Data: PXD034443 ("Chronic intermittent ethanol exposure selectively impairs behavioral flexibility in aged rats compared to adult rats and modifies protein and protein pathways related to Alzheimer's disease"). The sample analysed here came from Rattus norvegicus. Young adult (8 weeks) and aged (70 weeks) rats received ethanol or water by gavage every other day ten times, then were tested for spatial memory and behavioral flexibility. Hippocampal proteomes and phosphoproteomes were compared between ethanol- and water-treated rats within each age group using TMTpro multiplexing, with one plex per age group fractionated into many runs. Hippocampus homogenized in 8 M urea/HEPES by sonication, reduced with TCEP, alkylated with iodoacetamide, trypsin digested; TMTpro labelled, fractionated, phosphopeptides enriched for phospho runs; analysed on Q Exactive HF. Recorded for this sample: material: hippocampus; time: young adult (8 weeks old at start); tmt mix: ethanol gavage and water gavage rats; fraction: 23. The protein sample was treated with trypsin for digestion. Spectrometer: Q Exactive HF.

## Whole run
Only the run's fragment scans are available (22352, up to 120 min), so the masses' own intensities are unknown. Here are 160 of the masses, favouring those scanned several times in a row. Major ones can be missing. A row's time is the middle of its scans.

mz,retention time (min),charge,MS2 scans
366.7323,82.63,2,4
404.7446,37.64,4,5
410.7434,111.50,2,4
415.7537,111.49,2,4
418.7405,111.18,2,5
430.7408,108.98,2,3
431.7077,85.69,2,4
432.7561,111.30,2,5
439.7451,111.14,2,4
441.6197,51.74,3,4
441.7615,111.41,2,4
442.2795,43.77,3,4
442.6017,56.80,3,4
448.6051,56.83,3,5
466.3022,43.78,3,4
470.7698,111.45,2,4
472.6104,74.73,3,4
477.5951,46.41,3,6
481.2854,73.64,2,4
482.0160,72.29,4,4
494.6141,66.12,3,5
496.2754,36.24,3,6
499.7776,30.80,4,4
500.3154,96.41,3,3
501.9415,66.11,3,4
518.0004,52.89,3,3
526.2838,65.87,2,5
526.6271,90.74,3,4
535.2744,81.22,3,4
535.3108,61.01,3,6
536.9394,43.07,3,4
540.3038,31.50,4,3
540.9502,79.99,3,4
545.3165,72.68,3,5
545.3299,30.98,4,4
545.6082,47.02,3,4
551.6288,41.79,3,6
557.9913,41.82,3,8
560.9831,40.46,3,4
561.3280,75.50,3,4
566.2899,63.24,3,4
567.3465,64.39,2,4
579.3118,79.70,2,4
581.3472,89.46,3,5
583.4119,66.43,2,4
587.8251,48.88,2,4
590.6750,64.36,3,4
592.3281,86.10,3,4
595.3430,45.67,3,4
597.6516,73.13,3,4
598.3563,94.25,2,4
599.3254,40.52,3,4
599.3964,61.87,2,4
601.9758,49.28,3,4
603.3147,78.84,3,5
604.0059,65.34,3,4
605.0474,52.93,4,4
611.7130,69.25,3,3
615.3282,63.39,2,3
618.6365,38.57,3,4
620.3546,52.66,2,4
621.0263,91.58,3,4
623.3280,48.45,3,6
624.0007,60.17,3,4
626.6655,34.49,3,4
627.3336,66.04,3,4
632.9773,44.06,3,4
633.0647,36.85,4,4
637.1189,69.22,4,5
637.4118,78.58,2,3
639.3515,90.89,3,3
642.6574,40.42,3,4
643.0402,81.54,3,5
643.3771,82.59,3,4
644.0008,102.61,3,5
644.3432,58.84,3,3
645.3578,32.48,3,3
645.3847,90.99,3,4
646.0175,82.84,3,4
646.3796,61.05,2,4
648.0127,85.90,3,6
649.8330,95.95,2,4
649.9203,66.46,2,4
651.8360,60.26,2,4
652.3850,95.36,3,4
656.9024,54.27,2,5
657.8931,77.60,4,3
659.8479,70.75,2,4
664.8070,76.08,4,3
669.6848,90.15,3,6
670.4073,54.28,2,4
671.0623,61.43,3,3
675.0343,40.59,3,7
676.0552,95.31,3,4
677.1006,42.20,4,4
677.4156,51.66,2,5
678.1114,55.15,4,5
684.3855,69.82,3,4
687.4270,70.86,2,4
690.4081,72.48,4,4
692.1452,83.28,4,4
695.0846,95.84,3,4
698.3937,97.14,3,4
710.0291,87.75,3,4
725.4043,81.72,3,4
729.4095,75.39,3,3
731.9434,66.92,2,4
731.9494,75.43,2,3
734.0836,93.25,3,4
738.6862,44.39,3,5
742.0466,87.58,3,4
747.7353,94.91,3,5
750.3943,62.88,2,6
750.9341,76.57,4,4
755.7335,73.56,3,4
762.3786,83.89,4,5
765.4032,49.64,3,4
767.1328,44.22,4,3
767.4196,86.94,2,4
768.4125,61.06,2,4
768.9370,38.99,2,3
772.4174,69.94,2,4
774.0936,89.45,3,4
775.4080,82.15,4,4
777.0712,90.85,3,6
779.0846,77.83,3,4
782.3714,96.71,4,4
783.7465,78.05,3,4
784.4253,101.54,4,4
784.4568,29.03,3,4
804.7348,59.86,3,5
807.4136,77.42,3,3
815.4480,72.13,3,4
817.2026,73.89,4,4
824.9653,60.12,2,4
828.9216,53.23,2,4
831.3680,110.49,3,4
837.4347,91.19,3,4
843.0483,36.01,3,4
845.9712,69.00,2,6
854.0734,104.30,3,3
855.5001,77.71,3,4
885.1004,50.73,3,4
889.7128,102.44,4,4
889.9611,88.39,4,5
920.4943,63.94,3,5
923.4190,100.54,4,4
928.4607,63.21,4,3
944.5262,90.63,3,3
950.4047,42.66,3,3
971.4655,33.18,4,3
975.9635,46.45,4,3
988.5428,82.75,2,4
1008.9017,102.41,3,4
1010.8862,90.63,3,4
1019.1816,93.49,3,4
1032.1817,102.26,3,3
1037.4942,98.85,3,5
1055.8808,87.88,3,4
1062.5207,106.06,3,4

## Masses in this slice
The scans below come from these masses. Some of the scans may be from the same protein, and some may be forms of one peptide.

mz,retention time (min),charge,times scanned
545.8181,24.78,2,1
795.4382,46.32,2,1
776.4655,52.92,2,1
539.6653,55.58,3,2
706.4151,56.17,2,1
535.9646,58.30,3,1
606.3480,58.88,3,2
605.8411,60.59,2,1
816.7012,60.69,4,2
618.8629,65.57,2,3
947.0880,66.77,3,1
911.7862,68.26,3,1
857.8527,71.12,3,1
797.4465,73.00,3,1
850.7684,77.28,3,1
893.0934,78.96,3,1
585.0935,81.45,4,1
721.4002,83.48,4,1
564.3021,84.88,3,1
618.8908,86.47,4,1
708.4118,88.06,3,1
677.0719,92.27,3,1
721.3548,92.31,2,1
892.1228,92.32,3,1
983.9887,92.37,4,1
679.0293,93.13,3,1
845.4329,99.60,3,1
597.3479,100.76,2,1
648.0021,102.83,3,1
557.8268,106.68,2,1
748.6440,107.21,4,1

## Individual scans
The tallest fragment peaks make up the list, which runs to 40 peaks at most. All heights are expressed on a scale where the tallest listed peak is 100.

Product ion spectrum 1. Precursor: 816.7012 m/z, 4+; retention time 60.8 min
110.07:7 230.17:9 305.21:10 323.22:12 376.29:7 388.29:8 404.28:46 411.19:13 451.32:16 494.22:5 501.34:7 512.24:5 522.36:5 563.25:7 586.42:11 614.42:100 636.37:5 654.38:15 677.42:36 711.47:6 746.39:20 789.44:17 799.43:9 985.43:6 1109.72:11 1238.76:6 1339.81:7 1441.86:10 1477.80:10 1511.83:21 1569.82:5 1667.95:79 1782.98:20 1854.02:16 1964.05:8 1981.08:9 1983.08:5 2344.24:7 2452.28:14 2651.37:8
Fragment ions: {"305.21": "tag ion", "376.29": "a1", "404.28": "b1", "411.19": "int. PPTD", "451.32": "y1", "501.34": "b2", "512.24": "int. PPTDT", "586.42": "a3", "614.42": "b3", "677.42": "y3", "711.47": "b4", "1109.72": "y4", "1238.76": "y5", "1339.81": "y6", "1964.05": "y12-NH3", "1981.08": "y12"}
Assignment: (tmtpro)-VPLPPTDTSAQADPETTEK(tmtpro)PEK(tmtpro)
Match confidence: fairly confident
From: PDZ domain-containing protein 8 (Pdzd8, D3ZXY2)

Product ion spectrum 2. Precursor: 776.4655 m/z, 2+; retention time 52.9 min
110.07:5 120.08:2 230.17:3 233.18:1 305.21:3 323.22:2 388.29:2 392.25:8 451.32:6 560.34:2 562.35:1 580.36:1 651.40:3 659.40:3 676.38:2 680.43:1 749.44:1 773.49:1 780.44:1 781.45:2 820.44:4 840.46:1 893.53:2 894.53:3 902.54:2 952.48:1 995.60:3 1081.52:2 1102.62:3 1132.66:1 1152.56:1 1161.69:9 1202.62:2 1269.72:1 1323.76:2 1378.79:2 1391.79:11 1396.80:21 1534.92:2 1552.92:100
Fragment ions: {"305.21": "tag ion", "392.25": "b1", "451.32": "y1", "560.34": "b3", "562.35": "y2-H2O", "580.36": "y2", "651.40": "y3", "659.40": "b4", "780.44": "y4", "893.53": "y5"}
Assignment: (tmtpro)-SPAVLEAEK(tmtpro)
Match confidence: fairly confident
From: Activator of HSP90 ATPase homolog 2 (Ahsa2, A0A8I6ACS3)

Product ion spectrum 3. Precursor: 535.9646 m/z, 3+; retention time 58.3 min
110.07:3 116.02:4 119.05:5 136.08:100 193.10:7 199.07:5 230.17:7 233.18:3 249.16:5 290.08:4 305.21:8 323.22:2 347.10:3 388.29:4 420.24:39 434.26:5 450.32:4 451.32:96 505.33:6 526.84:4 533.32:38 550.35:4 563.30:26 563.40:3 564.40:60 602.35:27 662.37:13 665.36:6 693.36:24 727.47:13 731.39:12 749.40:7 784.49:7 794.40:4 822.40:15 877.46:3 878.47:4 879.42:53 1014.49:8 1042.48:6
Fragment ions: {"136.08": "immonium Y", "290.08": "int. C(cam)E", "305.21": "tag ion", "347.10": "int. C(cam)EG", "420.24": "b1", "451.32": "y1", "505.33": "a2", "533.32": "b2", "564.40": "y2", "665.36": "a3", "693.36": "b3", "727.47": "y3", "784.49": "y4", "794.40": "a4", "822.40": "b4", "879.42": "b5", "1014.49": "a6", "1042.48": "b6"}
Assignment: (tmtpro)-DIC(cam)EGYLK(tmtpro)
Match confidence: confident
From: Rho guanine nucleotide exchange factor 9 (Arhgef9, Q9QX73)

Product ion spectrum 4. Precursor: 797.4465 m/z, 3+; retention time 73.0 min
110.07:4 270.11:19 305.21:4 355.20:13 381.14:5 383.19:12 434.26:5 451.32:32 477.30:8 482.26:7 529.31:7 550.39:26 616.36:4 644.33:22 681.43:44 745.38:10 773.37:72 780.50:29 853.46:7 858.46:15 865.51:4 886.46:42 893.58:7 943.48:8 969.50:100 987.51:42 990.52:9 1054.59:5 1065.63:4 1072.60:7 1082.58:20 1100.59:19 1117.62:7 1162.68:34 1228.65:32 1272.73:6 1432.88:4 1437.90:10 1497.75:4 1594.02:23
Fragment ions: {"110.07": "immonium H", "270.11": "int. PGD", "305.21": "tag ion", "383.19": "int. PGDI", "451.32": "y1", "482.26": "int. PGDIV", "529.31": "b2", "550.39": "y2", "644.33": "b3", "681.43": "y3", "745.38": "a4", "773.37": "b4", "780.50": "y4", "858.46": "a5", "886.46": "b5", "893.58": "y5", "969.50": "b6-H2O", "987.51": "b6", "1065.63": "y7", "1072.60": "a7", "1082.58": "b7-H2O", "1100.59": "b7", "1162.68": "y8", "1228.65": "b8", "1272.73": "y9-H2O", "1497.75": "b11"}
Assignment: (tmtpro)-SHDEITIQPGDIVMVK(tmtpro)
Match confidence: confident
From: a variant or close relative of Intersectin-1 (Itsn1, Q9WVE9)

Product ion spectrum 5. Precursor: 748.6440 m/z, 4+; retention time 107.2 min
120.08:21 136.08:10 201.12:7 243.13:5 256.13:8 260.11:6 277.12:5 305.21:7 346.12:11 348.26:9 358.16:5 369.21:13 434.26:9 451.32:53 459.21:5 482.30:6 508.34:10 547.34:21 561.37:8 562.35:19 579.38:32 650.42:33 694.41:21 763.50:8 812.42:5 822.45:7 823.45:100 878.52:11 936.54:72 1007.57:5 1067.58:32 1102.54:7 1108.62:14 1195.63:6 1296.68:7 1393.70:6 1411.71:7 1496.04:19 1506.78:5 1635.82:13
Fragment ions: {"120.08": "immonium F", "201.12": "int. VT", "243.13": "int. EL", "260.11": "int. MQ", "277.12": "int. FE", "305.21": "tag ion", "346.12": "int. TED", "358.16": "int. DLE", "434.26": "b1", "451.32": "y1", "459.21": "int. TDLE", "547.34": "b2", "561.37": "y2-H2O", "562.35": "y2-NH3", "579.38": "y2", "650.42": "y3", "694.41": "b3", "763.50": "y4", "823.45": "b4", "878.52": "y5", "936.54": "b5", "1007.57": "y6", "1067.58": "b6", "1108.62": "y7", "1195.63": "b7", "1296.68": "b8", "1393.70": "b9-H2O", "1411.71": "b9", "1506.78": "b10-H2O", "1635.82": "b11-H2O"}
Assignment: (tmtpro)-EIFELMQTDLEMVTEDLAQK(tmtpro)
Match confidence: confident
From: Ankyrin repeat and IBR domain-containing protein 1 (Ankib1, D4A731)

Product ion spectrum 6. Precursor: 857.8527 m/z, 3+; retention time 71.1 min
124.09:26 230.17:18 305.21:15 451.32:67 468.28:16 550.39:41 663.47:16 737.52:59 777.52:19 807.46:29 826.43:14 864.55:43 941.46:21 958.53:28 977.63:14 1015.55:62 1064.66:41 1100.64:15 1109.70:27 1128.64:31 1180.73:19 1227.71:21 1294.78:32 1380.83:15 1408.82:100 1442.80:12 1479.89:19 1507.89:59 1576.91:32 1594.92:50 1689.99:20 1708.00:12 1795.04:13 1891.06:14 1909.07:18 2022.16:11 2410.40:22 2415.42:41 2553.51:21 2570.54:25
Fragment ions: {"305.21": "tag ion", "451.32": "y1", "550.39": "y2", "663.47": "y3", "737.52": "b1", "777.52": "y4", "864.55": "y5", "977.63": "y6", "1064.66": "y7", "1109.70": "b4", "1180.73": "b5", "1294.78": "b6", "1380.83": "a7", "1408.82": "b7", "1479.89": "a8", "1507.89": "b8", "1576.91": "b9-H2O", "1594.92": "b9", "1689.99": "b10-H2O", "1708.00": "b10", "1795.04": "b11", "1891.06": "b12-H2O", "1909.07": "b12", "2022.16": "b13"}
Assignment: (tmtpro)-K(tmtpro)PFQANNVSLSNLVK(tmtpro)
Match confidence: confident
From: Non-lysosomal glucosylceramidase (Gba2, Q5M868)

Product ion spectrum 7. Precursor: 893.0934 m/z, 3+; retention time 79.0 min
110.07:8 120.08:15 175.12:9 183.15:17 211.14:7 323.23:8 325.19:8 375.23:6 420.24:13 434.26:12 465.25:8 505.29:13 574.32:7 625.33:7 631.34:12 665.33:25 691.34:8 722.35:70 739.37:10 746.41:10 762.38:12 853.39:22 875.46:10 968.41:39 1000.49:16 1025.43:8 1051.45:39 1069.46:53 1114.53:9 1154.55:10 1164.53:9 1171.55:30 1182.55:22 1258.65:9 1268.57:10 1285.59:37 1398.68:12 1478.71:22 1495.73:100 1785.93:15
Fragment ions: {"120.08": "immonium F", "175.12": "y1", "183.15": "int. LP-CO", "211.14": "int. LP", "325.19": "int. PLN", "375.23": "y3", "434.26": "b1", "505.29": "b2", "625.33": "y5", "665.33": "b3", "722.35": "b4", "739.37": "y6", "853.39": "b5", "968.41": "b6", "1000.49": "y8", "1051.45": "b7-H2O", "1069.46": "b7", "1114.53": "y9", "1154.55": "a8", "1164.53": "b8-H2O", "1171.55": "y10", "1182.55": "b8", "1268.57": "y11-NH3", "1285.59": "y11", "1398.68": "y12", "1478.71": "y13-NH3", "1495.73": "y13"}
Assignment: (tmtpro)-EAC(cam)GMDTLPLNGNFNNSYSLR
Match confidence: confident
From: Adhesion G protein-coupled receptor L1 (Adgrl1, O88917)

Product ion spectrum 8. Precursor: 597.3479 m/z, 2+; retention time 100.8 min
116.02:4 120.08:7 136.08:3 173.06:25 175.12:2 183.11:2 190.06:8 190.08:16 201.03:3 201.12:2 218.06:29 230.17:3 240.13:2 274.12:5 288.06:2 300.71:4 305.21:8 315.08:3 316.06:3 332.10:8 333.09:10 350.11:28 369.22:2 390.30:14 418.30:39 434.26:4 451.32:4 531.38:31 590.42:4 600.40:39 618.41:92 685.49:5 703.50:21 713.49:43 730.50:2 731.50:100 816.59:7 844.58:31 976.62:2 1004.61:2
Fragment ions: {"173.06": "y2-NH3", "183.11": "int. LS-H2O", "190.06": "int. C(cam)G-CO", "190.08": "y2", "201.12": "int. LS", "218.06": "int. C(cam)G", "274.12": "int. IC(cam)", "305.21": "tag ion", "332.10": "y3-H2O", "333.09": "y3-NH3", "350.11": "y3", "390.30": "a1", "418.30": "b1", "531.38": "b2", "590.42": "a3", "600.40": "b3-H2O", "618.41": "b3", "703.50": "a4", "713.49": "b4-H2O", "731.50": "b4", "816.59": "a5", "844.58": "b5", "976.62": "a6", "1004.61": "b6"}
Assignment: (tmtpro)-ILSLIC(cam)GN
Match confidence: confident
From: Phospholipase A-2-activating protein (Plaa, P54319)

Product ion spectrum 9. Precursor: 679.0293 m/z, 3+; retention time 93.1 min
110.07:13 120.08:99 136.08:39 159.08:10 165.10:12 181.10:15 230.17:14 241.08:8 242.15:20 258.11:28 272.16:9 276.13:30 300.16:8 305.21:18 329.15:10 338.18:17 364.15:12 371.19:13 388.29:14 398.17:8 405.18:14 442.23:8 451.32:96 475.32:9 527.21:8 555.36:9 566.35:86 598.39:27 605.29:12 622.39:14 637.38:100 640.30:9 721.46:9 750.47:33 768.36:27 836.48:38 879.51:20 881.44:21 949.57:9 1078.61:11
Fragment ions: {"120.08": "immonium F", "136.08": "immonium Y", "242.15": "b2", "258.11": "int. QE", "276.13": "int. FQ", "300.16": "int. LAD", "305.21": "tag ion", "329.15": "int. QEA", "364.15": "int. EAY", "371.19": "b3", "398.17": "int. AYY", "405.18": "int. FQE", "442.23": "b4", "451.32": "y1", "527.21": "int. EAYY", "566.35": "y2", "605.29": "b5", "637.38": "y3", "750.47": "y4", "768.36": "b6", "879.51": "y5", "881.44": "b7"}
Assignment: LQEAYYIFQELADK(tmtpro)
Match confidence: confident
From: Coatomer subunit epsilon (Cope, A6KA59)

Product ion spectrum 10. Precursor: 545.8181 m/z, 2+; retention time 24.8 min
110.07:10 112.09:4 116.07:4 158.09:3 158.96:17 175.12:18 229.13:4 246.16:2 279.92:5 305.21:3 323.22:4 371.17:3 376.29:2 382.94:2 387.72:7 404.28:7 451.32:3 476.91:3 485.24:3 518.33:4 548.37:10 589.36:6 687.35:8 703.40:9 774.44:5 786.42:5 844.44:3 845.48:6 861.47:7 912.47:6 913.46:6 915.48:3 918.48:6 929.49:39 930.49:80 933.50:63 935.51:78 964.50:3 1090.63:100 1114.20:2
Fragment ions: {"112.09": "immonium R-NH3", "158.09": "y1-NH3", "175.12": "y1", "229.13": "y2-NH3", "246.16": "y2", "305.21": "tag ion", "376.29": "a1", "404.28": "b1", "485.24": "y5-NH3", "518.33": "b2", "589.36": "b3", "687.35": "y7", "703.40": "b4", "774.44": "b5", "845.48": "b6", "1090.63": "parent"}
Assignment: (tmtpro)-VNANAAAR
Match confidence: fairly confident
From: Long-chain-fatty-acid--CoA ligase ACSBG1 (Acsbg1, Q924N5)

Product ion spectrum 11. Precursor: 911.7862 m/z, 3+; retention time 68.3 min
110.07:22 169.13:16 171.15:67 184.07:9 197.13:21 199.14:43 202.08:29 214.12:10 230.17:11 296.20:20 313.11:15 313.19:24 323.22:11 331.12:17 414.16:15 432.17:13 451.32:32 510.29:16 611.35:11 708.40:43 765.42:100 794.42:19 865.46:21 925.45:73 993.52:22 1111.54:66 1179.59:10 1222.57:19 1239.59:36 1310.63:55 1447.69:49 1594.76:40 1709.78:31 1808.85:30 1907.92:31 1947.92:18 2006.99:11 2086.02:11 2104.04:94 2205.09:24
Fragment ions: {"110.07": "immonium H", "169.13": "int. PV-CO", "171.15": "a2", "184.07": "int. NS-H2O", "197.13": "int. PV", "199.14": "b2", "202.08": "int. NS", "214.12": "int. VN", "296.20": "int. PVV", "313.11": "int. NSE-H2O", "313.19": "b3", "331.12": "int. NSE", "432.17": "int. NSET", "451.32": "y1", "510.29": "int. PVVVD", "611.35": "y2", "708.40": "y3", "765.42": "y4", "925.45": "y5", "1111.54": "y6", "1222.57": "y7-NH3", "1239.59": "y7", "1310.63": "y8", "1447.69": "y9", "1594.76": "y10", "1709.78": "y11", "1808.85": "y12", "1907.92": "y13", "2006.99": "y14", "2086.02": "y15-H2O", "2104.04": "y15", "2205.09": "y16"}
Assignment: VVNSETPVVVDFHAQWC(cam)GPC(cam)K(tmtpro)
Match confidence: confident
From: Thioredoxin, mitochondrial (Txn2, P97615)

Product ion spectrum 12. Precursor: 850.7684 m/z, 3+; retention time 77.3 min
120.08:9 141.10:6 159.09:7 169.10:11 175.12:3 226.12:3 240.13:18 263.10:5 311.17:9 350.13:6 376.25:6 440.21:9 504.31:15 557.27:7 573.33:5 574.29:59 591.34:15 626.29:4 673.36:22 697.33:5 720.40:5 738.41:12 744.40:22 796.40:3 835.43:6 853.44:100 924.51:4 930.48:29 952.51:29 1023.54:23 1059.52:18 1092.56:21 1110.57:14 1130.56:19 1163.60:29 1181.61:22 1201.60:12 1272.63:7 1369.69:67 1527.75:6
Fragment ions: {"120.08": "immonium F", "141.10": "int. AP-CO", "159.09": "immonium W", "169.10": "int. AP", "175.12": "y1", "226.12": "int. PQ", "240.13": "int. APA", "263.10": "int. FD", "311.17": "int. APAA", "350.13": "int. SFD", "376.25": "b1", "440.21": "int. PAAAE", "504.31": "b2", "557.27": "y5-NH3", "573.33": "b3-H2O", "574.29": "y5", "591.34": "b3", "626.29": "int. PAAAEW", "673.36": "y6", "720.40": "b4-H2O", "738.41": "b4", "744.40": "y7", "835.43": "b5-H2O", "853.44": "b5", "924.51": "a6", "930.48": "y8", "952.51": "b6", "1023.54": "b7", "1059.52": "y9", "1092.56": "b8-H2O", "1110.57": "b8", "1130.56": "y10", "1163.60": "b9-H2O", "1181.61": "b9", "1201.60": "y11", "1272.63": "y12", "1369.69": "y13", "1527.75": "y15"}
Assignment: (tmtpro)-AQSFDVASAPAAAEWAVPQSSR
Match confidence: confident
From: Intersectin-1 (Itsn1, Q9WVE9)

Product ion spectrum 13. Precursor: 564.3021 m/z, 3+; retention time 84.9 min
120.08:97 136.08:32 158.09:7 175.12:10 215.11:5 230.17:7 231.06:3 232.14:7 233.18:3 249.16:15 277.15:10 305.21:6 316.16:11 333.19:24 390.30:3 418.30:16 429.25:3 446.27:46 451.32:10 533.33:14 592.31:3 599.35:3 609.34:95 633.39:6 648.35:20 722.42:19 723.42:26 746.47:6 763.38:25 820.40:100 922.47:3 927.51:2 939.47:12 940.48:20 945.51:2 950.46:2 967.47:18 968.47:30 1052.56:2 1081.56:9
Fragment ions: {"120.08": "immonium F", "136.08": "immonium Y", "158.09": "y1-NH3", "175.12": "y1", "215.11": "y2-NH3", "231.06": "int. DD", "232.14": "y2", "249.16": "int. LY-CO", "277.15": "int. LY", "305.21": "tag ion", "316.16": "y3-NH3", "333.19": "y3", "390.30": "a1", "418.30": "b1", "429.25": "y4-NH3", "446.27": "y4", "533.33": "b2", "592.31": "y5-NH3", "609.34": "y5", "648.35": "b3", "722.42": "y6", "723.42": "y6 M+1", "763.38": "b4", "820.40": "b5", "939.47": "a6", "940.48": "a6 M+1", "967.47": "b6", "968.47": "b6 M+1"}
Assignment: (tmtpro)-LDDDGFLYITGR as its M+2 isotope
Match confidence: confident
From: Long-chain-fatty-acid--CoA ligase ACSBG1 (Acsbg1, Q924N5)

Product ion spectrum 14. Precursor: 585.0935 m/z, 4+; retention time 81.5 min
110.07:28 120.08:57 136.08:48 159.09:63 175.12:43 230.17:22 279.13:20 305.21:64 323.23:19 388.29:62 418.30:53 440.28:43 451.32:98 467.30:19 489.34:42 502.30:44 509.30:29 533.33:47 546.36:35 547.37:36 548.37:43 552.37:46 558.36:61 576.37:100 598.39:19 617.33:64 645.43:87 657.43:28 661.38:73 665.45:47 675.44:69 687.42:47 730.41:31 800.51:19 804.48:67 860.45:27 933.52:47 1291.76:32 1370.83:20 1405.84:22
Fragment ions: {"175.12": "y1", "305.21": "tag ion", "418.30": "b1", "489.34": "b2", "502.30": "y4", "548.37": "a3", "558.36": "b3-H2O", "576.37": "b3", "617.33": "y5", "657.43": "b4-H2O", "675.44": "b4", "730.41": "y6", "804.48": "b5", "933.52": "b6", "1291.76": "y8"}
Assignment: (tmtpro)-LASVEELK(tmtpro)EIDVEVR
Match confidence: confident
From: Pyruvate dehydrogenase E1 component subunit alpha, somatic form, mitochondrial (Pdha1, P26284)

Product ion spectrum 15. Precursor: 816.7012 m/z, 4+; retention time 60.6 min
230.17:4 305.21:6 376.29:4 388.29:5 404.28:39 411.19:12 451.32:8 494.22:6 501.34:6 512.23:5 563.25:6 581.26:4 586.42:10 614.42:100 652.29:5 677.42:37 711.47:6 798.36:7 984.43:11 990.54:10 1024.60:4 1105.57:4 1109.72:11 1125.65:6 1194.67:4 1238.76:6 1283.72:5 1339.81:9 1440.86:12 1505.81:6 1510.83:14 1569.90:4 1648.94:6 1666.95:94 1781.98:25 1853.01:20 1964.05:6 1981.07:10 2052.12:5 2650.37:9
The same precursor as scan 1 and at about the same time. Shared peaks include that scan's b3, b4, y1, y3, y4, y5, y6 and y12.
Fragment ions: {"305.21": "tag ion", "376.29": "a1", "404.28": "b1", "411.19": "int. PPTD", "451.32": "y1", "501.34": "b2", "512.23": "int. PPTDT", "586.42": "a3", "614.42": "b3", "677.42": "y3", "711.47": "b4", "990.54": "int. PETTEK(tmtpro)", "1024.60": "b7", "1109.72": "y4", "1125.65": "b8", "1194.67": "b9-H2O", "1238.76": "y5", "1283.72": "b10", "1339.81": "y6", "1440.86": "y7", "1569.90": "y8", "1648.94": "y9-H2O", "1666.95": "y9", "1781.98": "y10", "1853.01": "y11", "1964.05": "y12-NH3", "1981.07": "y12", "2052.12": "y13", "2650.37": "y19"}
Assignment: (tmtpro)-VPLPPTDTSAQADPETTEK(tmtpro)PEK(tmtpro)
Match confidence: confident
From: PDZ domain-containing protein 8 (Pdzd8, D3ZXY2)

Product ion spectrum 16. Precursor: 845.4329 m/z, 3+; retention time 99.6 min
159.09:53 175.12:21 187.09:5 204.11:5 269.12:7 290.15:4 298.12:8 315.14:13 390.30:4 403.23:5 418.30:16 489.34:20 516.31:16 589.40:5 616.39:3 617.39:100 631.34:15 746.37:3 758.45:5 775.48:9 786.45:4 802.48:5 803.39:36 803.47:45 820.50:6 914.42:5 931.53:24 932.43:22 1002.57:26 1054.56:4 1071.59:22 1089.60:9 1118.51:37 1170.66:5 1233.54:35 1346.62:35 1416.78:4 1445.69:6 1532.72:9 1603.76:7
Fragment ions: {"159.09": "immonium W", "175.12": "y1", "290.15": "y2", "315.14": "int. QW", "390.30": "a1", "403.23": "y3", "418.30": "b1", "489.34": "b2", "516.31": "y4", "589.40": "a3", "617.39": "b3", "631.34": "y5", "746.37": "y6", "775.48": "a4", "786.45": "b4-NH3", "803.39": "y7", "803.47": "b4", "914.42": "y8-H2O", "931.53": "b5", "932.43": "y8", "1002.57": "b6", "1071.59": "b7-H2O", "1089.60": "b7", "1118.51": "y9", "1170.66": "b8-H2O", "1233.54": "y10", "1346.62": "y11", "1416.78": "b10", "1445.69": "y12", "1532.72": "y13", "1603.76": "y14"}
Assignment: (tmtpro)-IAQWQASVLDWEGDDILDR
Match confidence: confident
From: Rho guanine nucleotide exchange factor 9 (Arhgef9, Q9QX73)

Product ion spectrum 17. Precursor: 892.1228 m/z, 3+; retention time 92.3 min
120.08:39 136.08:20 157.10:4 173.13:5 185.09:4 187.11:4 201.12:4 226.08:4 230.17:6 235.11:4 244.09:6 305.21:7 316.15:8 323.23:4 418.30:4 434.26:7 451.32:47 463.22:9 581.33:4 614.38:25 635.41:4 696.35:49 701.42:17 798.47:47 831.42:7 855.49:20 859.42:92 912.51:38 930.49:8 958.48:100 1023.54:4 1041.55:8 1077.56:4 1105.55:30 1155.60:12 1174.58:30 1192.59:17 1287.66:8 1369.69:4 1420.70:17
Fragment ions: {"120.08": "immonium F", "136.08": "immonium Y", "157.10": "int. PS-CO", "173.13": "int. SI-CO", "185.09": "int. PS", "201.12": "int. SI", "226.08": "int. NE-H2O", "235.11": "int. FS", "244.09": "int. NE", "305.21": "tag ion", "316.15": "int. SID", "434.26": "b1", "451.32": "y1", "463.22": "int. FSID", "581.33": "b2", "614.38": "y2", "696.35": "b3", "701.42": "y3", "798.47": "y4", "831.42": "a4", "855.49": "y5", "859.42": "b4", "912.51": "y6", "930.49": "a5", "958.48": "b5", "1023.54": "y7-H2O", "1041.55": "y7", "1077.56": "a6", "1105.55": "b6", "1155.60": "y8", "1174.58": "b7-H2O", "1192.59": "b7", "1287.66": "b8-H2O", "1369.69": "y10", "1420.70": "b9"}
Assignment: (tmtpro)-EFDYVFSIDVNEGGPSYK(tmtpro)
Match confidence: confident
From: Phospholipase A-2-activating protein (Plaa, P54319)

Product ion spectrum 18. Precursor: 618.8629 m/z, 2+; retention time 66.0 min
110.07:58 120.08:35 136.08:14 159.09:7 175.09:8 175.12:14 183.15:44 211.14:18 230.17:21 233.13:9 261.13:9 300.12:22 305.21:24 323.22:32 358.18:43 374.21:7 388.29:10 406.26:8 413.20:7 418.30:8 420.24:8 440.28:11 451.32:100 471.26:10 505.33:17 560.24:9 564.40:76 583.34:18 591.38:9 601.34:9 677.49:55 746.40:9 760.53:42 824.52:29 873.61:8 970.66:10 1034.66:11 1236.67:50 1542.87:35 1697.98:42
Fragment ions: {"300.12": "b3", "305.21": "tag ion", "358.18": "int. PIM(ox)", "374.21": "int. IM(ox)L", "413.20": "b4", "451.32": "y1", "471.26": "int. PIM(ox)L", "560.24": "b5", "564.40": "y2", "677.49": "y3", "760.53": "y4-CH4SO", "824.52": "y4", "873.61": "y5-CH4SO", "970.66": "y6-CH4SO", "1034.66": "y6"}
Assignment: SDPIM(ox)LLK(tmtpro)
Match confidence: confident
From: Pyruvate dehydrogenase E1 component subunit alpha, somatic form, mitochondrial (Pdha1, P26284)

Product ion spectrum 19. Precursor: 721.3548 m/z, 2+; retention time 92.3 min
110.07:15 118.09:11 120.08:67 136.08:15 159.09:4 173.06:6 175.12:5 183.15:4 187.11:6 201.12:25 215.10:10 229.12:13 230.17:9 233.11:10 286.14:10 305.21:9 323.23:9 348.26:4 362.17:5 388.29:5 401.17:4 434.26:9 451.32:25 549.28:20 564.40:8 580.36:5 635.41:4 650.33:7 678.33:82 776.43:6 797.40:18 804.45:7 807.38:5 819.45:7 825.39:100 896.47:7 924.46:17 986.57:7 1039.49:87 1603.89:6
Fragment ions: {"118.09": "y1", "120.08": "immonium F", "173.06": "int. GD", "201.12": "int. DL-CO", "215.10": "y2-H2O", "229.12": "int. DL", "233.11": "y2", "286.14": "int. DLG", "305.21": "tag ion", "362.17": "int. FVD", "401.17": "int. DLGD", "434.26": "b1", "549.28": "b2", "650.33": "a3", "678.33": "b3", "797.40": "a4", "807.38": "b4-H2O", "825.39": "b4", "896.47": "a5", "924.46": "b5", "1039.49": "b6"}
Assignment: (tmtpro)-EDEFVDLGDV
Match confidence: confident
From: Myotubularin-related protein 12 (Mtmr12, Q5FVM6)

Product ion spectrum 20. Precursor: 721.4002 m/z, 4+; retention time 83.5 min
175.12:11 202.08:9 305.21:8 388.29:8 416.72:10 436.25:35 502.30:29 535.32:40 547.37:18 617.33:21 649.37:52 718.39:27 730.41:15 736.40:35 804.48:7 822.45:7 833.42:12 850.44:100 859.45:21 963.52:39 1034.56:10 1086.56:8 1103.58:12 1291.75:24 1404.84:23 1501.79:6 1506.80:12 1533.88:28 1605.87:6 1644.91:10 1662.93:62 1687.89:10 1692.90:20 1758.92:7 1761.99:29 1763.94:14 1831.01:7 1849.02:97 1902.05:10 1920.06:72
Against scan 14, the neutral mass is about 545.23 Da heavier. Recurring here: that scan's y1, y4, y5, y6 and y8. Shifted by that mass: scan 14's b1 to 963.52 (b6 here), b2 to 1034.56 (b7 here).
Fragment ions: {"175.12": "y1", "202.08": "int. NS", "305.21": "tag ion", "436.25": "b1", "502.30": "y4", "535.32": "b2", "617.33": "y5", "649.37": "b3", "718.39": "b4-H2O", "730.41": "y6", "736.40": "b4", "804.48": "int. EELK(tmtpro)", "822.45": "a5", "833.42": "b5-NH3", "850.44": "b5", "859.45": "y7", "963.52": "b6", "1034.56": "b7", "1103.58": "b8-H2O", "1291.75": "y8", "1404.84": "y9", "1533.88": "y10", "1644.91": "y11-H2O", "1662.93": "y11", "1761.99": "y12", "1831.01": "y13-H2O", "1849.02": "y13", "1902.05": "y14-H2O", "1920.06": "y14"}
Assignment: (tmtpro)-MVNSNLASVEELK(tmtpro)EIDVEVR
Match confidence: confident
From: Pyruvate dehydrogenase E1 component subunit alpha, somatic form, mitochondrial (Pdha1, P26284)

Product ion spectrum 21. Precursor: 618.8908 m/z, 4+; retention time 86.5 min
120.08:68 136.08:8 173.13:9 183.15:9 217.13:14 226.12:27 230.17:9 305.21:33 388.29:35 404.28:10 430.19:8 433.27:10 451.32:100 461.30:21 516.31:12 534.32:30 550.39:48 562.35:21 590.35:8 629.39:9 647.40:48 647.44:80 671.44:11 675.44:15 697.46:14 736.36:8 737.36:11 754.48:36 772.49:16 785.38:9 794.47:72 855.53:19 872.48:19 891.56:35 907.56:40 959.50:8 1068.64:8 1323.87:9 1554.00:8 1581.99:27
Fragment ions: {"120.08": "immonium F", "305.21": "tag ion", "433.27": "b1", "451.32": "y1", "516.31": "b2-H2O", "534.32": "b2", "550.39": "y2", "562.35": "int. EK(tmtpro)", "629.39": "b3-H2O", "647.40": "b3", "647.44": "y3", "675.44": "int. LEK(tmtpro)", "772.49": "int. LEK(tmtpro)P", "794.47": "b4", "891.56": "y5", "907.56": "b5", "1323.87": "y6", "1554.00": "a8", "1581.99": "b8"}
Assignment: (tmtpro)-QTIFLLEK(tmtpro)PFPVK(tmtpro)
Match confidence: confident
From: Protein arginine N-methyltransferase 3 (Prmt3, O70467)

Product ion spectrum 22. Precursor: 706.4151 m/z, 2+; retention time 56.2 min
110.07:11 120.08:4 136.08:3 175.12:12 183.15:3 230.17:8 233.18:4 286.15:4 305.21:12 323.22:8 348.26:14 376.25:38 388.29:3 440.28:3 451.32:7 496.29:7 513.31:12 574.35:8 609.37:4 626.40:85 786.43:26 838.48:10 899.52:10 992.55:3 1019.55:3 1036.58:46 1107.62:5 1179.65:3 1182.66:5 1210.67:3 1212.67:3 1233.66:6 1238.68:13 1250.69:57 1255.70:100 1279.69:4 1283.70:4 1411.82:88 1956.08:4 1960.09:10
Fragment ions: {"175.12": "y1", "286.15": "y2-NH3", "305.21": "tag ion", "348.26": "a1", "376.25": "b1", "496.29": "y4-NH3", "513.31": "y4", "574.35": "b3", "609.37": "y5-NH3", "626.40": "y5", "786.43": "b5", "838.48": "y7", "899.52": "b6", "1019.55": "y9-NH3", "1036.58": "y9", "1411.82": "parent"}
Assignment: (tmtpro)-APTPDLPIQR
Match confidence: confident
From: Immunoglobulin superfamily, DCC subclass, member 4 (Igdcc4, A0ABK0LS12)

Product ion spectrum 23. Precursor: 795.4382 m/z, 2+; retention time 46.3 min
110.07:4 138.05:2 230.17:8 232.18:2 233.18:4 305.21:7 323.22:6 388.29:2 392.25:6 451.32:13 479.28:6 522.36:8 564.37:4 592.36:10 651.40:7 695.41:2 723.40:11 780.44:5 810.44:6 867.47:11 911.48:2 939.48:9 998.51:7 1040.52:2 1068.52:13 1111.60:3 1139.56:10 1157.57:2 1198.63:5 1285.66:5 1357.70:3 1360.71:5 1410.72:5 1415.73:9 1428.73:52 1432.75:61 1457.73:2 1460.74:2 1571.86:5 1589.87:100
Fragment ions: {"305.21": "tag ion", "392.25": "b1", "451.32": "y1", "479.28": "b2", "522.36": "y2", "564.37": "a3", "592.36": "b3", "651.40": "y3", "695.41": "a4", "723.40": "b4", "780.44": "y4", "810.44": "b5", "867.47": "y5", "911.48": "a6", "939.48": "b6", "998.51": "y6", "1040.52": "a7", "1068.52": "b7", "1111.60": "y7", "1139.56": "b8", "1198.63": "y8", "1589.87": "parent"}
Assignment: (tmtpro)-SSLMSEEAK(tmtpro)
Match confidence: confident
From: Syntaxin-8 (Stx8, Q9Z2Q7)

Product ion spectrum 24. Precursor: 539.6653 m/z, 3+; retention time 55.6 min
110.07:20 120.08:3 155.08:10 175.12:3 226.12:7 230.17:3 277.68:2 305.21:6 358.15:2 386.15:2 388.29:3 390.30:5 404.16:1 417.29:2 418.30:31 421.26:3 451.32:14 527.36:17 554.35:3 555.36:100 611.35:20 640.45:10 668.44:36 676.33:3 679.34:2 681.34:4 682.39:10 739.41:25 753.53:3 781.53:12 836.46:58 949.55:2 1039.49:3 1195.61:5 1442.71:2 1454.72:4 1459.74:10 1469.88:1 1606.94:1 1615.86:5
Fragment ions: {"110.07": "immonium H", "155.08": "int. PG", "226.12": "int. PGA", "305.21": "tag ion", "386.15": "int. PGAC(cam)", "390.30": "a1", "418.30": "b1", "451.32": "y1", "527.36": "a2", "555.36": "b2", "611.35": "y2", "640.45": "a3", "668.44": "b3", "682.39": "y3", "739.41": "y4", "753.53": "a4", "781.53": "b4", "836.46": "y5", "949.55": "y6"}
Assignment: (tmtpro)-LHLLPGAC(cam)K(tmtpro)
Match confidence: confident
From: Double C2-like domain-containing protein alpha (Doc2a, P70611)

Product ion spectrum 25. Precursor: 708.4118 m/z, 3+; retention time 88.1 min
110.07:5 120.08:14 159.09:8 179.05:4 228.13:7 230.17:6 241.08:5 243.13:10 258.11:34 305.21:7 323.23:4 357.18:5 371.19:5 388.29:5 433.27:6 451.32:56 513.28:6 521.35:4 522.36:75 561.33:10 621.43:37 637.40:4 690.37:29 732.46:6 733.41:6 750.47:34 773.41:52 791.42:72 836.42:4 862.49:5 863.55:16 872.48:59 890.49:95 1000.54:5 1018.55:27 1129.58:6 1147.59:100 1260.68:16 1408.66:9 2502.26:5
Fragment ions: {"228.13": "int. VQ", "243.13": "int. EL", "258.11": "int. QE", "305.21": "tag ion", "357.18": "int. VQE", "371.19": "int. QEL", "433.27": "b1", "451.32": "y1", "522.36": "y2", "561.33": "b3", "621.43": "y3", "690.37": "b4", "732.46": "y4-H2O", "750.47": "y4", "773.41": "b5-H2O", "791.42": "b5", "862.49": "a6", "863.55": "y5", "872.48": "b6-H2O", "890.49": "b6", "1000.54": "b7-H2O", "1018.55": "b7", "1129.58": "b8-H2O", "1147.59": "b8", "1260.68": "b9"}
Assignment: (tmtpro)-QGAETVQELLEVAK(tmtpro)
Match confidence: confident
From: Ectonucleoside triphosphate diphosphohydrolase 5 (Entpd5, Q6P6S9)

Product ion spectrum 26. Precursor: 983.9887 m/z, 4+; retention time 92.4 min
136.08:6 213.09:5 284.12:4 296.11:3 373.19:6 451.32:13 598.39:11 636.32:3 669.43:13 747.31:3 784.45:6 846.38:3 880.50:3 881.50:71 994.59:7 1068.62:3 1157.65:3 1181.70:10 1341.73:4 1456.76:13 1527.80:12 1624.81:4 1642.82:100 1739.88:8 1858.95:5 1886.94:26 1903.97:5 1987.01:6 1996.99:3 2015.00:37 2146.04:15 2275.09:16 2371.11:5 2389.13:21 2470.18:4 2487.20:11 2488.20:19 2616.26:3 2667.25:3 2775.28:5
Fragment ions: {"136.08": "immonium Y", "213.09": "int. DP", "284.12": "int. ADP", "373.19": "int. PFQ", "451.32": "y1", "598.39": "y2", "636.32": "b3", "669.43": "y3", "747.31": "int. PFQMEN", "784.45": "y4", "881.50": "y5", "994.59": "y6", "1068.62": "b4", "1157.65": "y7", "1181.70": "b5", "1341.73": "b6", "1456.76": "b7", "1527.80": "b8", "1624.81": "b9-H2O", "1642.82": "b9", "1739.88": "b10", "1858.95": "a11", "1886.94": "b11", "1987.01": "a12", "1996.99": "b12-H2O", "2015.00": "b12", "2146.04": "b13", "2275.09": "b14", "2371.11": "b15-H2O", "2389.13": "b15", "2470.18": "b16-H2O", "2488.20": "b16", "2616.26": "b17"}
Assignment: (tmtpro)-TDDK(tmtpro)IC(cam)DADPFQMENVQC(cam)YLPDAFK(tmtpro)
Match confidence: confident
From: Adhesion G protein-coupled receptor L1 (Adgrl1, O88917)

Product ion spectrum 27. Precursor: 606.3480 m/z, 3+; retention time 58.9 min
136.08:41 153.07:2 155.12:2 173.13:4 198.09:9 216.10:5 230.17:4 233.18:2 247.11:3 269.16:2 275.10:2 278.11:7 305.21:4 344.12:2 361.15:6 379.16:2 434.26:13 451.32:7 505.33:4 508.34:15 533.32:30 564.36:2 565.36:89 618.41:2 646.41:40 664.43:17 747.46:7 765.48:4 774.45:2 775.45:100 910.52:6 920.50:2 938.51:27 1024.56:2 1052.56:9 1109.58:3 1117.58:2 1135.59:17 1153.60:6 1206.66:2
Fragment ions: {"136.08": "immonium Y", "198.09": "int. NT-H2O", "216.10": "int. NT", "278.11": "int. YN", "305.21": "tag ion", "361.15": "int. YNT-H2O", "379.16": "int. YNT", "434.26": "b1", "451.32": "y1", "505.33": "a2", "508.34": "y2", "533.32": "b2", "565.36": "y3", "618.41": "a3", "646.41": "b3", "664.43": "y4", "747.46": "a4", "765.48": "y5", "775.45": "b4", "910.52": "a5", "920.50": "b5-H2O", "938.51": "b5", "1024.56": "a6", "1052.56": "b6", "1135.59": "b7-H2O", "1153.60": "b7"}
Assignment: (tmtpro)-EVLEYNTVGGK(tmtpro)
Match confidence: confident
From: Farnesyl pyrophosphate synthase (Fdps, P05369)

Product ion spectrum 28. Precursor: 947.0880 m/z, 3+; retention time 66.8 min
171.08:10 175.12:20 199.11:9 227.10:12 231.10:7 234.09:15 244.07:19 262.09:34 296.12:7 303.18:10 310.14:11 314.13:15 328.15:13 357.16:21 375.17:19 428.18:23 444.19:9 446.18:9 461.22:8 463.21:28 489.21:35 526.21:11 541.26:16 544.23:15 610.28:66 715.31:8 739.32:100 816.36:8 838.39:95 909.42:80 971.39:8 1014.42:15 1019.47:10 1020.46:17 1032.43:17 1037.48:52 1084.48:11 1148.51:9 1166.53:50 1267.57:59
Fragment ions: {"175.12": "y1", "199.11": "int. PT", "227.10": "int. PE", "231.10": "int. ET", "234.09": "a2", "244.07": "b2-H2O", "262.09": "b2", "296.12": "int. SEP-H2O", "303.18": "y2", "314.13": "int. SEP", "328.15": "int. PET", "357.16": "b3-H2O", "375.17": "b3", "428.18": "int. PTDN", "446.18": "y3-NH3", "461.22": "a4", "463.21": "y3", "489.21": "b4", "541.26": "int. PTDNL", "544.23": "int. PETSE", "610.28": "y4", "715.31": "b6", "739.32": "y5", "816.36": "b7", "838.39": "y6", "909.42": "y7", "1014.42": "b9-H2O", "1019.47": "y8-H2O", "1020.46": "y8-NH3", "1032.43": "b9", "1037.48": "y8", "1148.51": "y9-H2O", "1166.53": "y9", "1267.57": "y10"}
Assignment: C(cam)TLNPETSEPTDNLTEQAVEFC(cam)QR
Match confidence: confident
From: Long-chain-fatty-acid--CoA ligase ACSBG1 (Acsbg1, Q924N5)

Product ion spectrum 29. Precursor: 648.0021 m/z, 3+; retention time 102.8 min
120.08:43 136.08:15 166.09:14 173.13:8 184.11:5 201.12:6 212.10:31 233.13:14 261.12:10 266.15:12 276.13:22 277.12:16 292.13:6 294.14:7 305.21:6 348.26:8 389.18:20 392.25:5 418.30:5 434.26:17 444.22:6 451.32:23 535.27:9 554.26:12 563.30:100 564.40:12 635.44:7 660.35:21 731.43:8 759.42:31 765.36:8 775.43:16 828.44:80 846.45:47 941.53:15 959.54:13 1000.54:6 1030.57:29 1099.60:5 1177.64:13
Fragment ions: {"120.08": "immonium F", "136.08": "immonium Y", "166.09": "y1", "173.13": "int. SL-CO", "184.11": "int. PN-CO", "201.12": "int. SL", "212.10": "int. PN", "233.13": "int. PY-CO", "261.12": "int. PY", "276.13": "y2-H2O", "277.12": "y2-NH3", "292.13": "int. YQ", "294.14": "y2", "305.21": "tag ion", "389.18": "int. PYQ", "434.26": "b1", "554.26": "y4", "563.30": "b2", "660.35": "b3", "731.43": "a4", "759.42": "b4", "765.36": "y6", "828.44": "b5-H2O", "846.45": "b5", "941.53": "b6-H2O", "959.54": "b6", "1030.57": "b7", "1177.64": "b8"}
Assignment: (tmtpro)-EEPVSLAFPNPYQF
Match confidence: confident
From: Adhesion G protein-coupled receptor L1 (Adgrl1, O88917)

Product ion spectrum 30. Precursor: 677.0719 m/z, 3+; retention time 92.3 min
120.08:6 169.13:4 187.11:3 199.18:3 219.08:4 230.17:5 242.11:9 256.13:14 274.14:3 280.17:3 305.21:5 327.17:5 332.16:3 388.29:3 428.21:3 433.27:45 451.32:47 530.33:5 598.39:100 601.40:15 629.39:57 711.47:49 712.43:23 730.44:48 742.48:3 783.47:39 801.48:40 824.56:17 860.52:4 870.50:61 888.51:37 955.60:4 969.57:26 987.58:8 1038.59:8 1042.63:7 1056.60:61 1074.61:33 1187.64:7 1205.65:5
Fragment ions: {"120.08": "immonium F", "187.11": "int. SV", "219.08": "int. SM", "256.13": "int. SVS-H2O", "274.14": "int. SVS", "305.21": "tag ion", "332.16": "int. SML", "433.27": "b1", "451.32": "y1", "530.33": "b2", "598.39": "y2", "601.40": "a3", "629.39": "b3", "711.47": "y3", "712.43": "b4-H2O", "730.44": "b4", "783.47": "b5-H2O", "801.48": "b5", "824.56": "y4", "860.52": "a6", "870.50": "b6-H2O", "888.51": "b6", "955.60": "y5", "969.57": "b7-H2O", "987.58": "b7", "1042.63": "y6", "1056.60": "b8-H2O", "1074.61": "b8", "1187.64": "b9-H2O", "1205.65": "b9"}
Assignment: (tmtpro)-QPVTASVSMLIFK(tmtpro)
Match confidence: confident
From: Enoyl-[acyl-carrier-protein] reductase, mitochondrial (Mecr, Q9Z311)

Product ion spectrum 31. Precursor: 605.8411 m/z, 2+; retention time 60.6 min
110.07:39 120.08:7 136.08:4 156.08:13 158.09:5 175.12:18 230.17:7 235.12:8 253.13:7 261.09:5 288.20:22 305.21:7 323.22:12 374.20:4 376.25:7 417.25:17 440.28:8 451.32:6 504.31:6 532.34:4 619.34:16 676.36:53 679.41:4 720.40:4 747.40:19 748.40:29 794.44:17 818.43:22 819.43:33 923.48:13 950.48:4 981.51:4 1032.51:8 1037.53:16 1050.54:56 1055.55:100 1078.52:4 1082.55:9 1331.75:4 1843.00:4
Fragment ions: {"120.08": "immonium F", "158.09": "y1-NH3", "175.12": "y1", "288.20": "y2", "305.21": "tag ion", "417.25": "y3", "532.34": "b3", "679.41": "b4", "794.44": "b5", "923.48": "b6"}
Assignment: (tmtpro)-GLGFDEIR
Match confidence: fairly confident
Alternative assignments: (tmtpro)-LNFDELR [doubtful]
More than one sequence is compatible with the scan.
From: Syntaxin-8 (Stx8, Q9Z2Q7)

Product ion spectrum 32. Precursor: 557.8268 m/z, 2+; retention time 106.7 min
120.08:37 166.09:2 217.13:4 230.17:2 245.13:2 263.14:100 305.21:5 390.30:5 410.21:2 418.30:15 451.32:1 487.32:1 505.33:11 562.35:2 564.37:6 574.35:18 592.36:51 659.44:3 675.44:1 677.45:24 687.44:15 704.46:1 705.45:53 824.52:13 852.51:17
Fragment ions: {"120.08": "immonium F", "166.09": "y1", "245.13": "y2-H2O", "263.14": "y2", "305.21": "tag ion", "390.30": "a1", "410.21": "y3", "418.30": "b1", "487.32": "b2-H2O", "505.33": "b2", "564.37": "a3", "574.35": "b3-H2O", "592.36": "b3", "677.45": "a4", "687.44": "b4-H2O", "705.45": "b4", "824.52": "a5", "852.51": "b5"}
Assignment: (tmtpro)-LSSLFPF
Match confidence: confident
From: Myotubularin-related protein 12 (Mtmr12, Q5FVM6)

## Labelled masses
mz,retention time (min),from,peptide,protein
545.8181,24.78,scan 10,(tmtpro)-VNANAAAR,Acsbg1
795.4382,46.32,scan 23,(tmtpro)-SSLMSEEAK(tmtpro),Stx8
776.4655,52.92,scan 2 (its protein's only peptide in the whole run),(tmtpro)-SPAVLEAEK(tmtpro),Ahsa2 (rests on one peptide)
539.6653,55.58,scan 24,(tmtpro)-LHLLPGAC(cam)K(tmtpro),Doc2a
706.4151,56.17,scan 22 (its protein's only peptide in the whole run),(tmtpro)-APTPDLPIQR,Igdcc4 (rests on one peptide)
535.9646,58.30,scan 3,(tmtpro)-DIC(cam)EGYLK(tmtpro),Arhgef9
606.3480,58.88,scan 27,(tmtpro)-EVLEYNTVGGK(tmtpro),Fdps
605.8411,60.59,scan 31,(tmtpro)-GLGFDEIR,Stx8
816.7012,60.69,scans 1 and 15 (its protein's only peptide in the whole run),(tmtpro)-VPLPPTDTSAQADPETTEK(tmtpro)PEK(tmtpro),Pdzd8 (rests on one peptide)
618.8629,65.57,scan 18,SDPIM(ox)LLK(tmtpro),Pdha1
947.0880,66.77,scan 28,C(cam)TLNPETSEPTDNLTEQAVEFC(cam)QR,Acsbg1
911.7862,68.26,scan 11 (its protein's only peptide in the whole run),VVNSETPVVVDFHAQWC(cam)GPC(cam)K(tmtpro),Txn2 (rests on one peptide)
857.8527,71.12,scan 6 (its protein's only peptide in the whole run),(tmtpro)-K(tmtpro)PFQANNVSLSNLVK(tmtpro),Gba2 (rests on one peptide)
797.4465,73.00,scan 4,(tmtpro)-SHDEITIQPGDIVMVK(tmtpro),a variant or close relative of Itsn1
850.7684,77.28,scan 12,(tmtpro)-AQSFDVASAPAAAEWAVPQSSR,Itsn1
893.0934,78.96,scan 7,(tmtpro)-EAC(cam)GMDTLPLNGNFNNSYSLR,Adgrl1
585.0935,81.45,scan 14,(tmtpro)-LASVEELK(tmtpro)EIDVEVR,Pdha1
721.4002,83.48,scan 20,(tmtpro)-MVNSNLASVEELK(tmtpro)EIDVEVR,Pdha1
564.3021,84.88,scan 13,(tmtpro)-LDDDGFLYITGR as its M+2 isotope,Acsbg1
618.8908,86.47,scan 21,(tmtpro)-QTIFLLEK(tmtpro)PFPVK(tmtpro),Prmt3
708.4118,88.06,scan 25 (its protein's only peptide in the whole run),(tmtpro)-QGAETVQELLEVAK(tmtpro),Entpd5 (rests on one peptide)
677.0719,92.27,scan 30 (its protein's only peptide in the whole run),(tmtpro)-QPVTASVSMLIFK(tmtpro),Mecr (rests on one peptide)
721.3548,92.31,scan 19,(tmtpro)-EDEFVDLGDV,Mtmr12
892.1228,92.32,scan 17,(tmtpro)-EFDYVFSIDVNEGGPSYK(tmtpro),Plaa
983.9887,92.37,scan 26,(tmtpro)-TDDK(tmtpro)IC(cam)DADPFQMENVQC(cam)YLPDAFK(tmtpro),Adgrl1
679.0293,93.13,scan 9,LQEAYYIFQELADK(tmtpro),Cope
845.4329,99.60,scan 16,(tmtpro)-IAQWQASVLDWEGDDILDR,Arhgef9
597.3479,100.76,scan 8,(tmtpro)-ILSLIC(cam)GN,Plaa
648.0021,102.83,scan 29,(tmtpro)-EEPVSLAFPNPYQF,Adgrl1
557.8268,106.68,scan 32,(tmtpro)-LSSLFPF,Mtmr12
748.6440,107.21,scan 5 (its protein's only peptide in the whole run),(tmtpro)-EIFELMQTDLEMVTEDLAQK(tmtpro),Ankib1 (rests on one peptide)

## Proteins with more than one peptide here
- Scans 3 and 16: 2 peptides of Rho guanine nucleotide exchange factor 9 (Arhgef9, Q9QX73). These scans cover residues 131-138 and 304-322 of its 493 residues.
- Scans 4 and 12: 2 peptides of Intersectin-1 (Itsn1, Q9WVE9) or of its close relatives.
- Scans 7, 26 and 29: 3 peptides of Adhesion G protein-coupled receptor L1 (Adgrl1, O88917). These scans cover residues 66-90, 355-368 and 1278-1298 of its 1515 residues.
- Scans 8 and 17: 2 peptides of Phospholipase A-2-activating protein (Plaa, P54319). These scans cover residues 400-417 and 579-586 of its 795 residues.
- Scans 10, 13 and 28: 3 peptides of Long-chain-fatty-acid--CoA ligase ACSBG1 (Acsbg1, Q924N5). These scans cover residues 551-562, 612-635 and 665-672 of its 721 residues.
- Scans 14, 18 and 20: 3 peptides of Pyruvate dehydrogenase E1 component subunit alpha, somatic form, mitochondrial (Pdha1, P26284). These scans cover residues 314-321 and 324-343 of its 390 residues.
- Scans 19 and 32: 2 peptides of Myotubularin-related protein 12 (Mtmr12, Q5FVM6). These scans cover residues 703-709 and 739-748 of its 748 residues.
- Scans 23 and 31: 2 peptides of Syntaxin-8 (Stx8, Q9Z2Q7). These scans cover residues 109-117 and 134-141 of its 236 residues.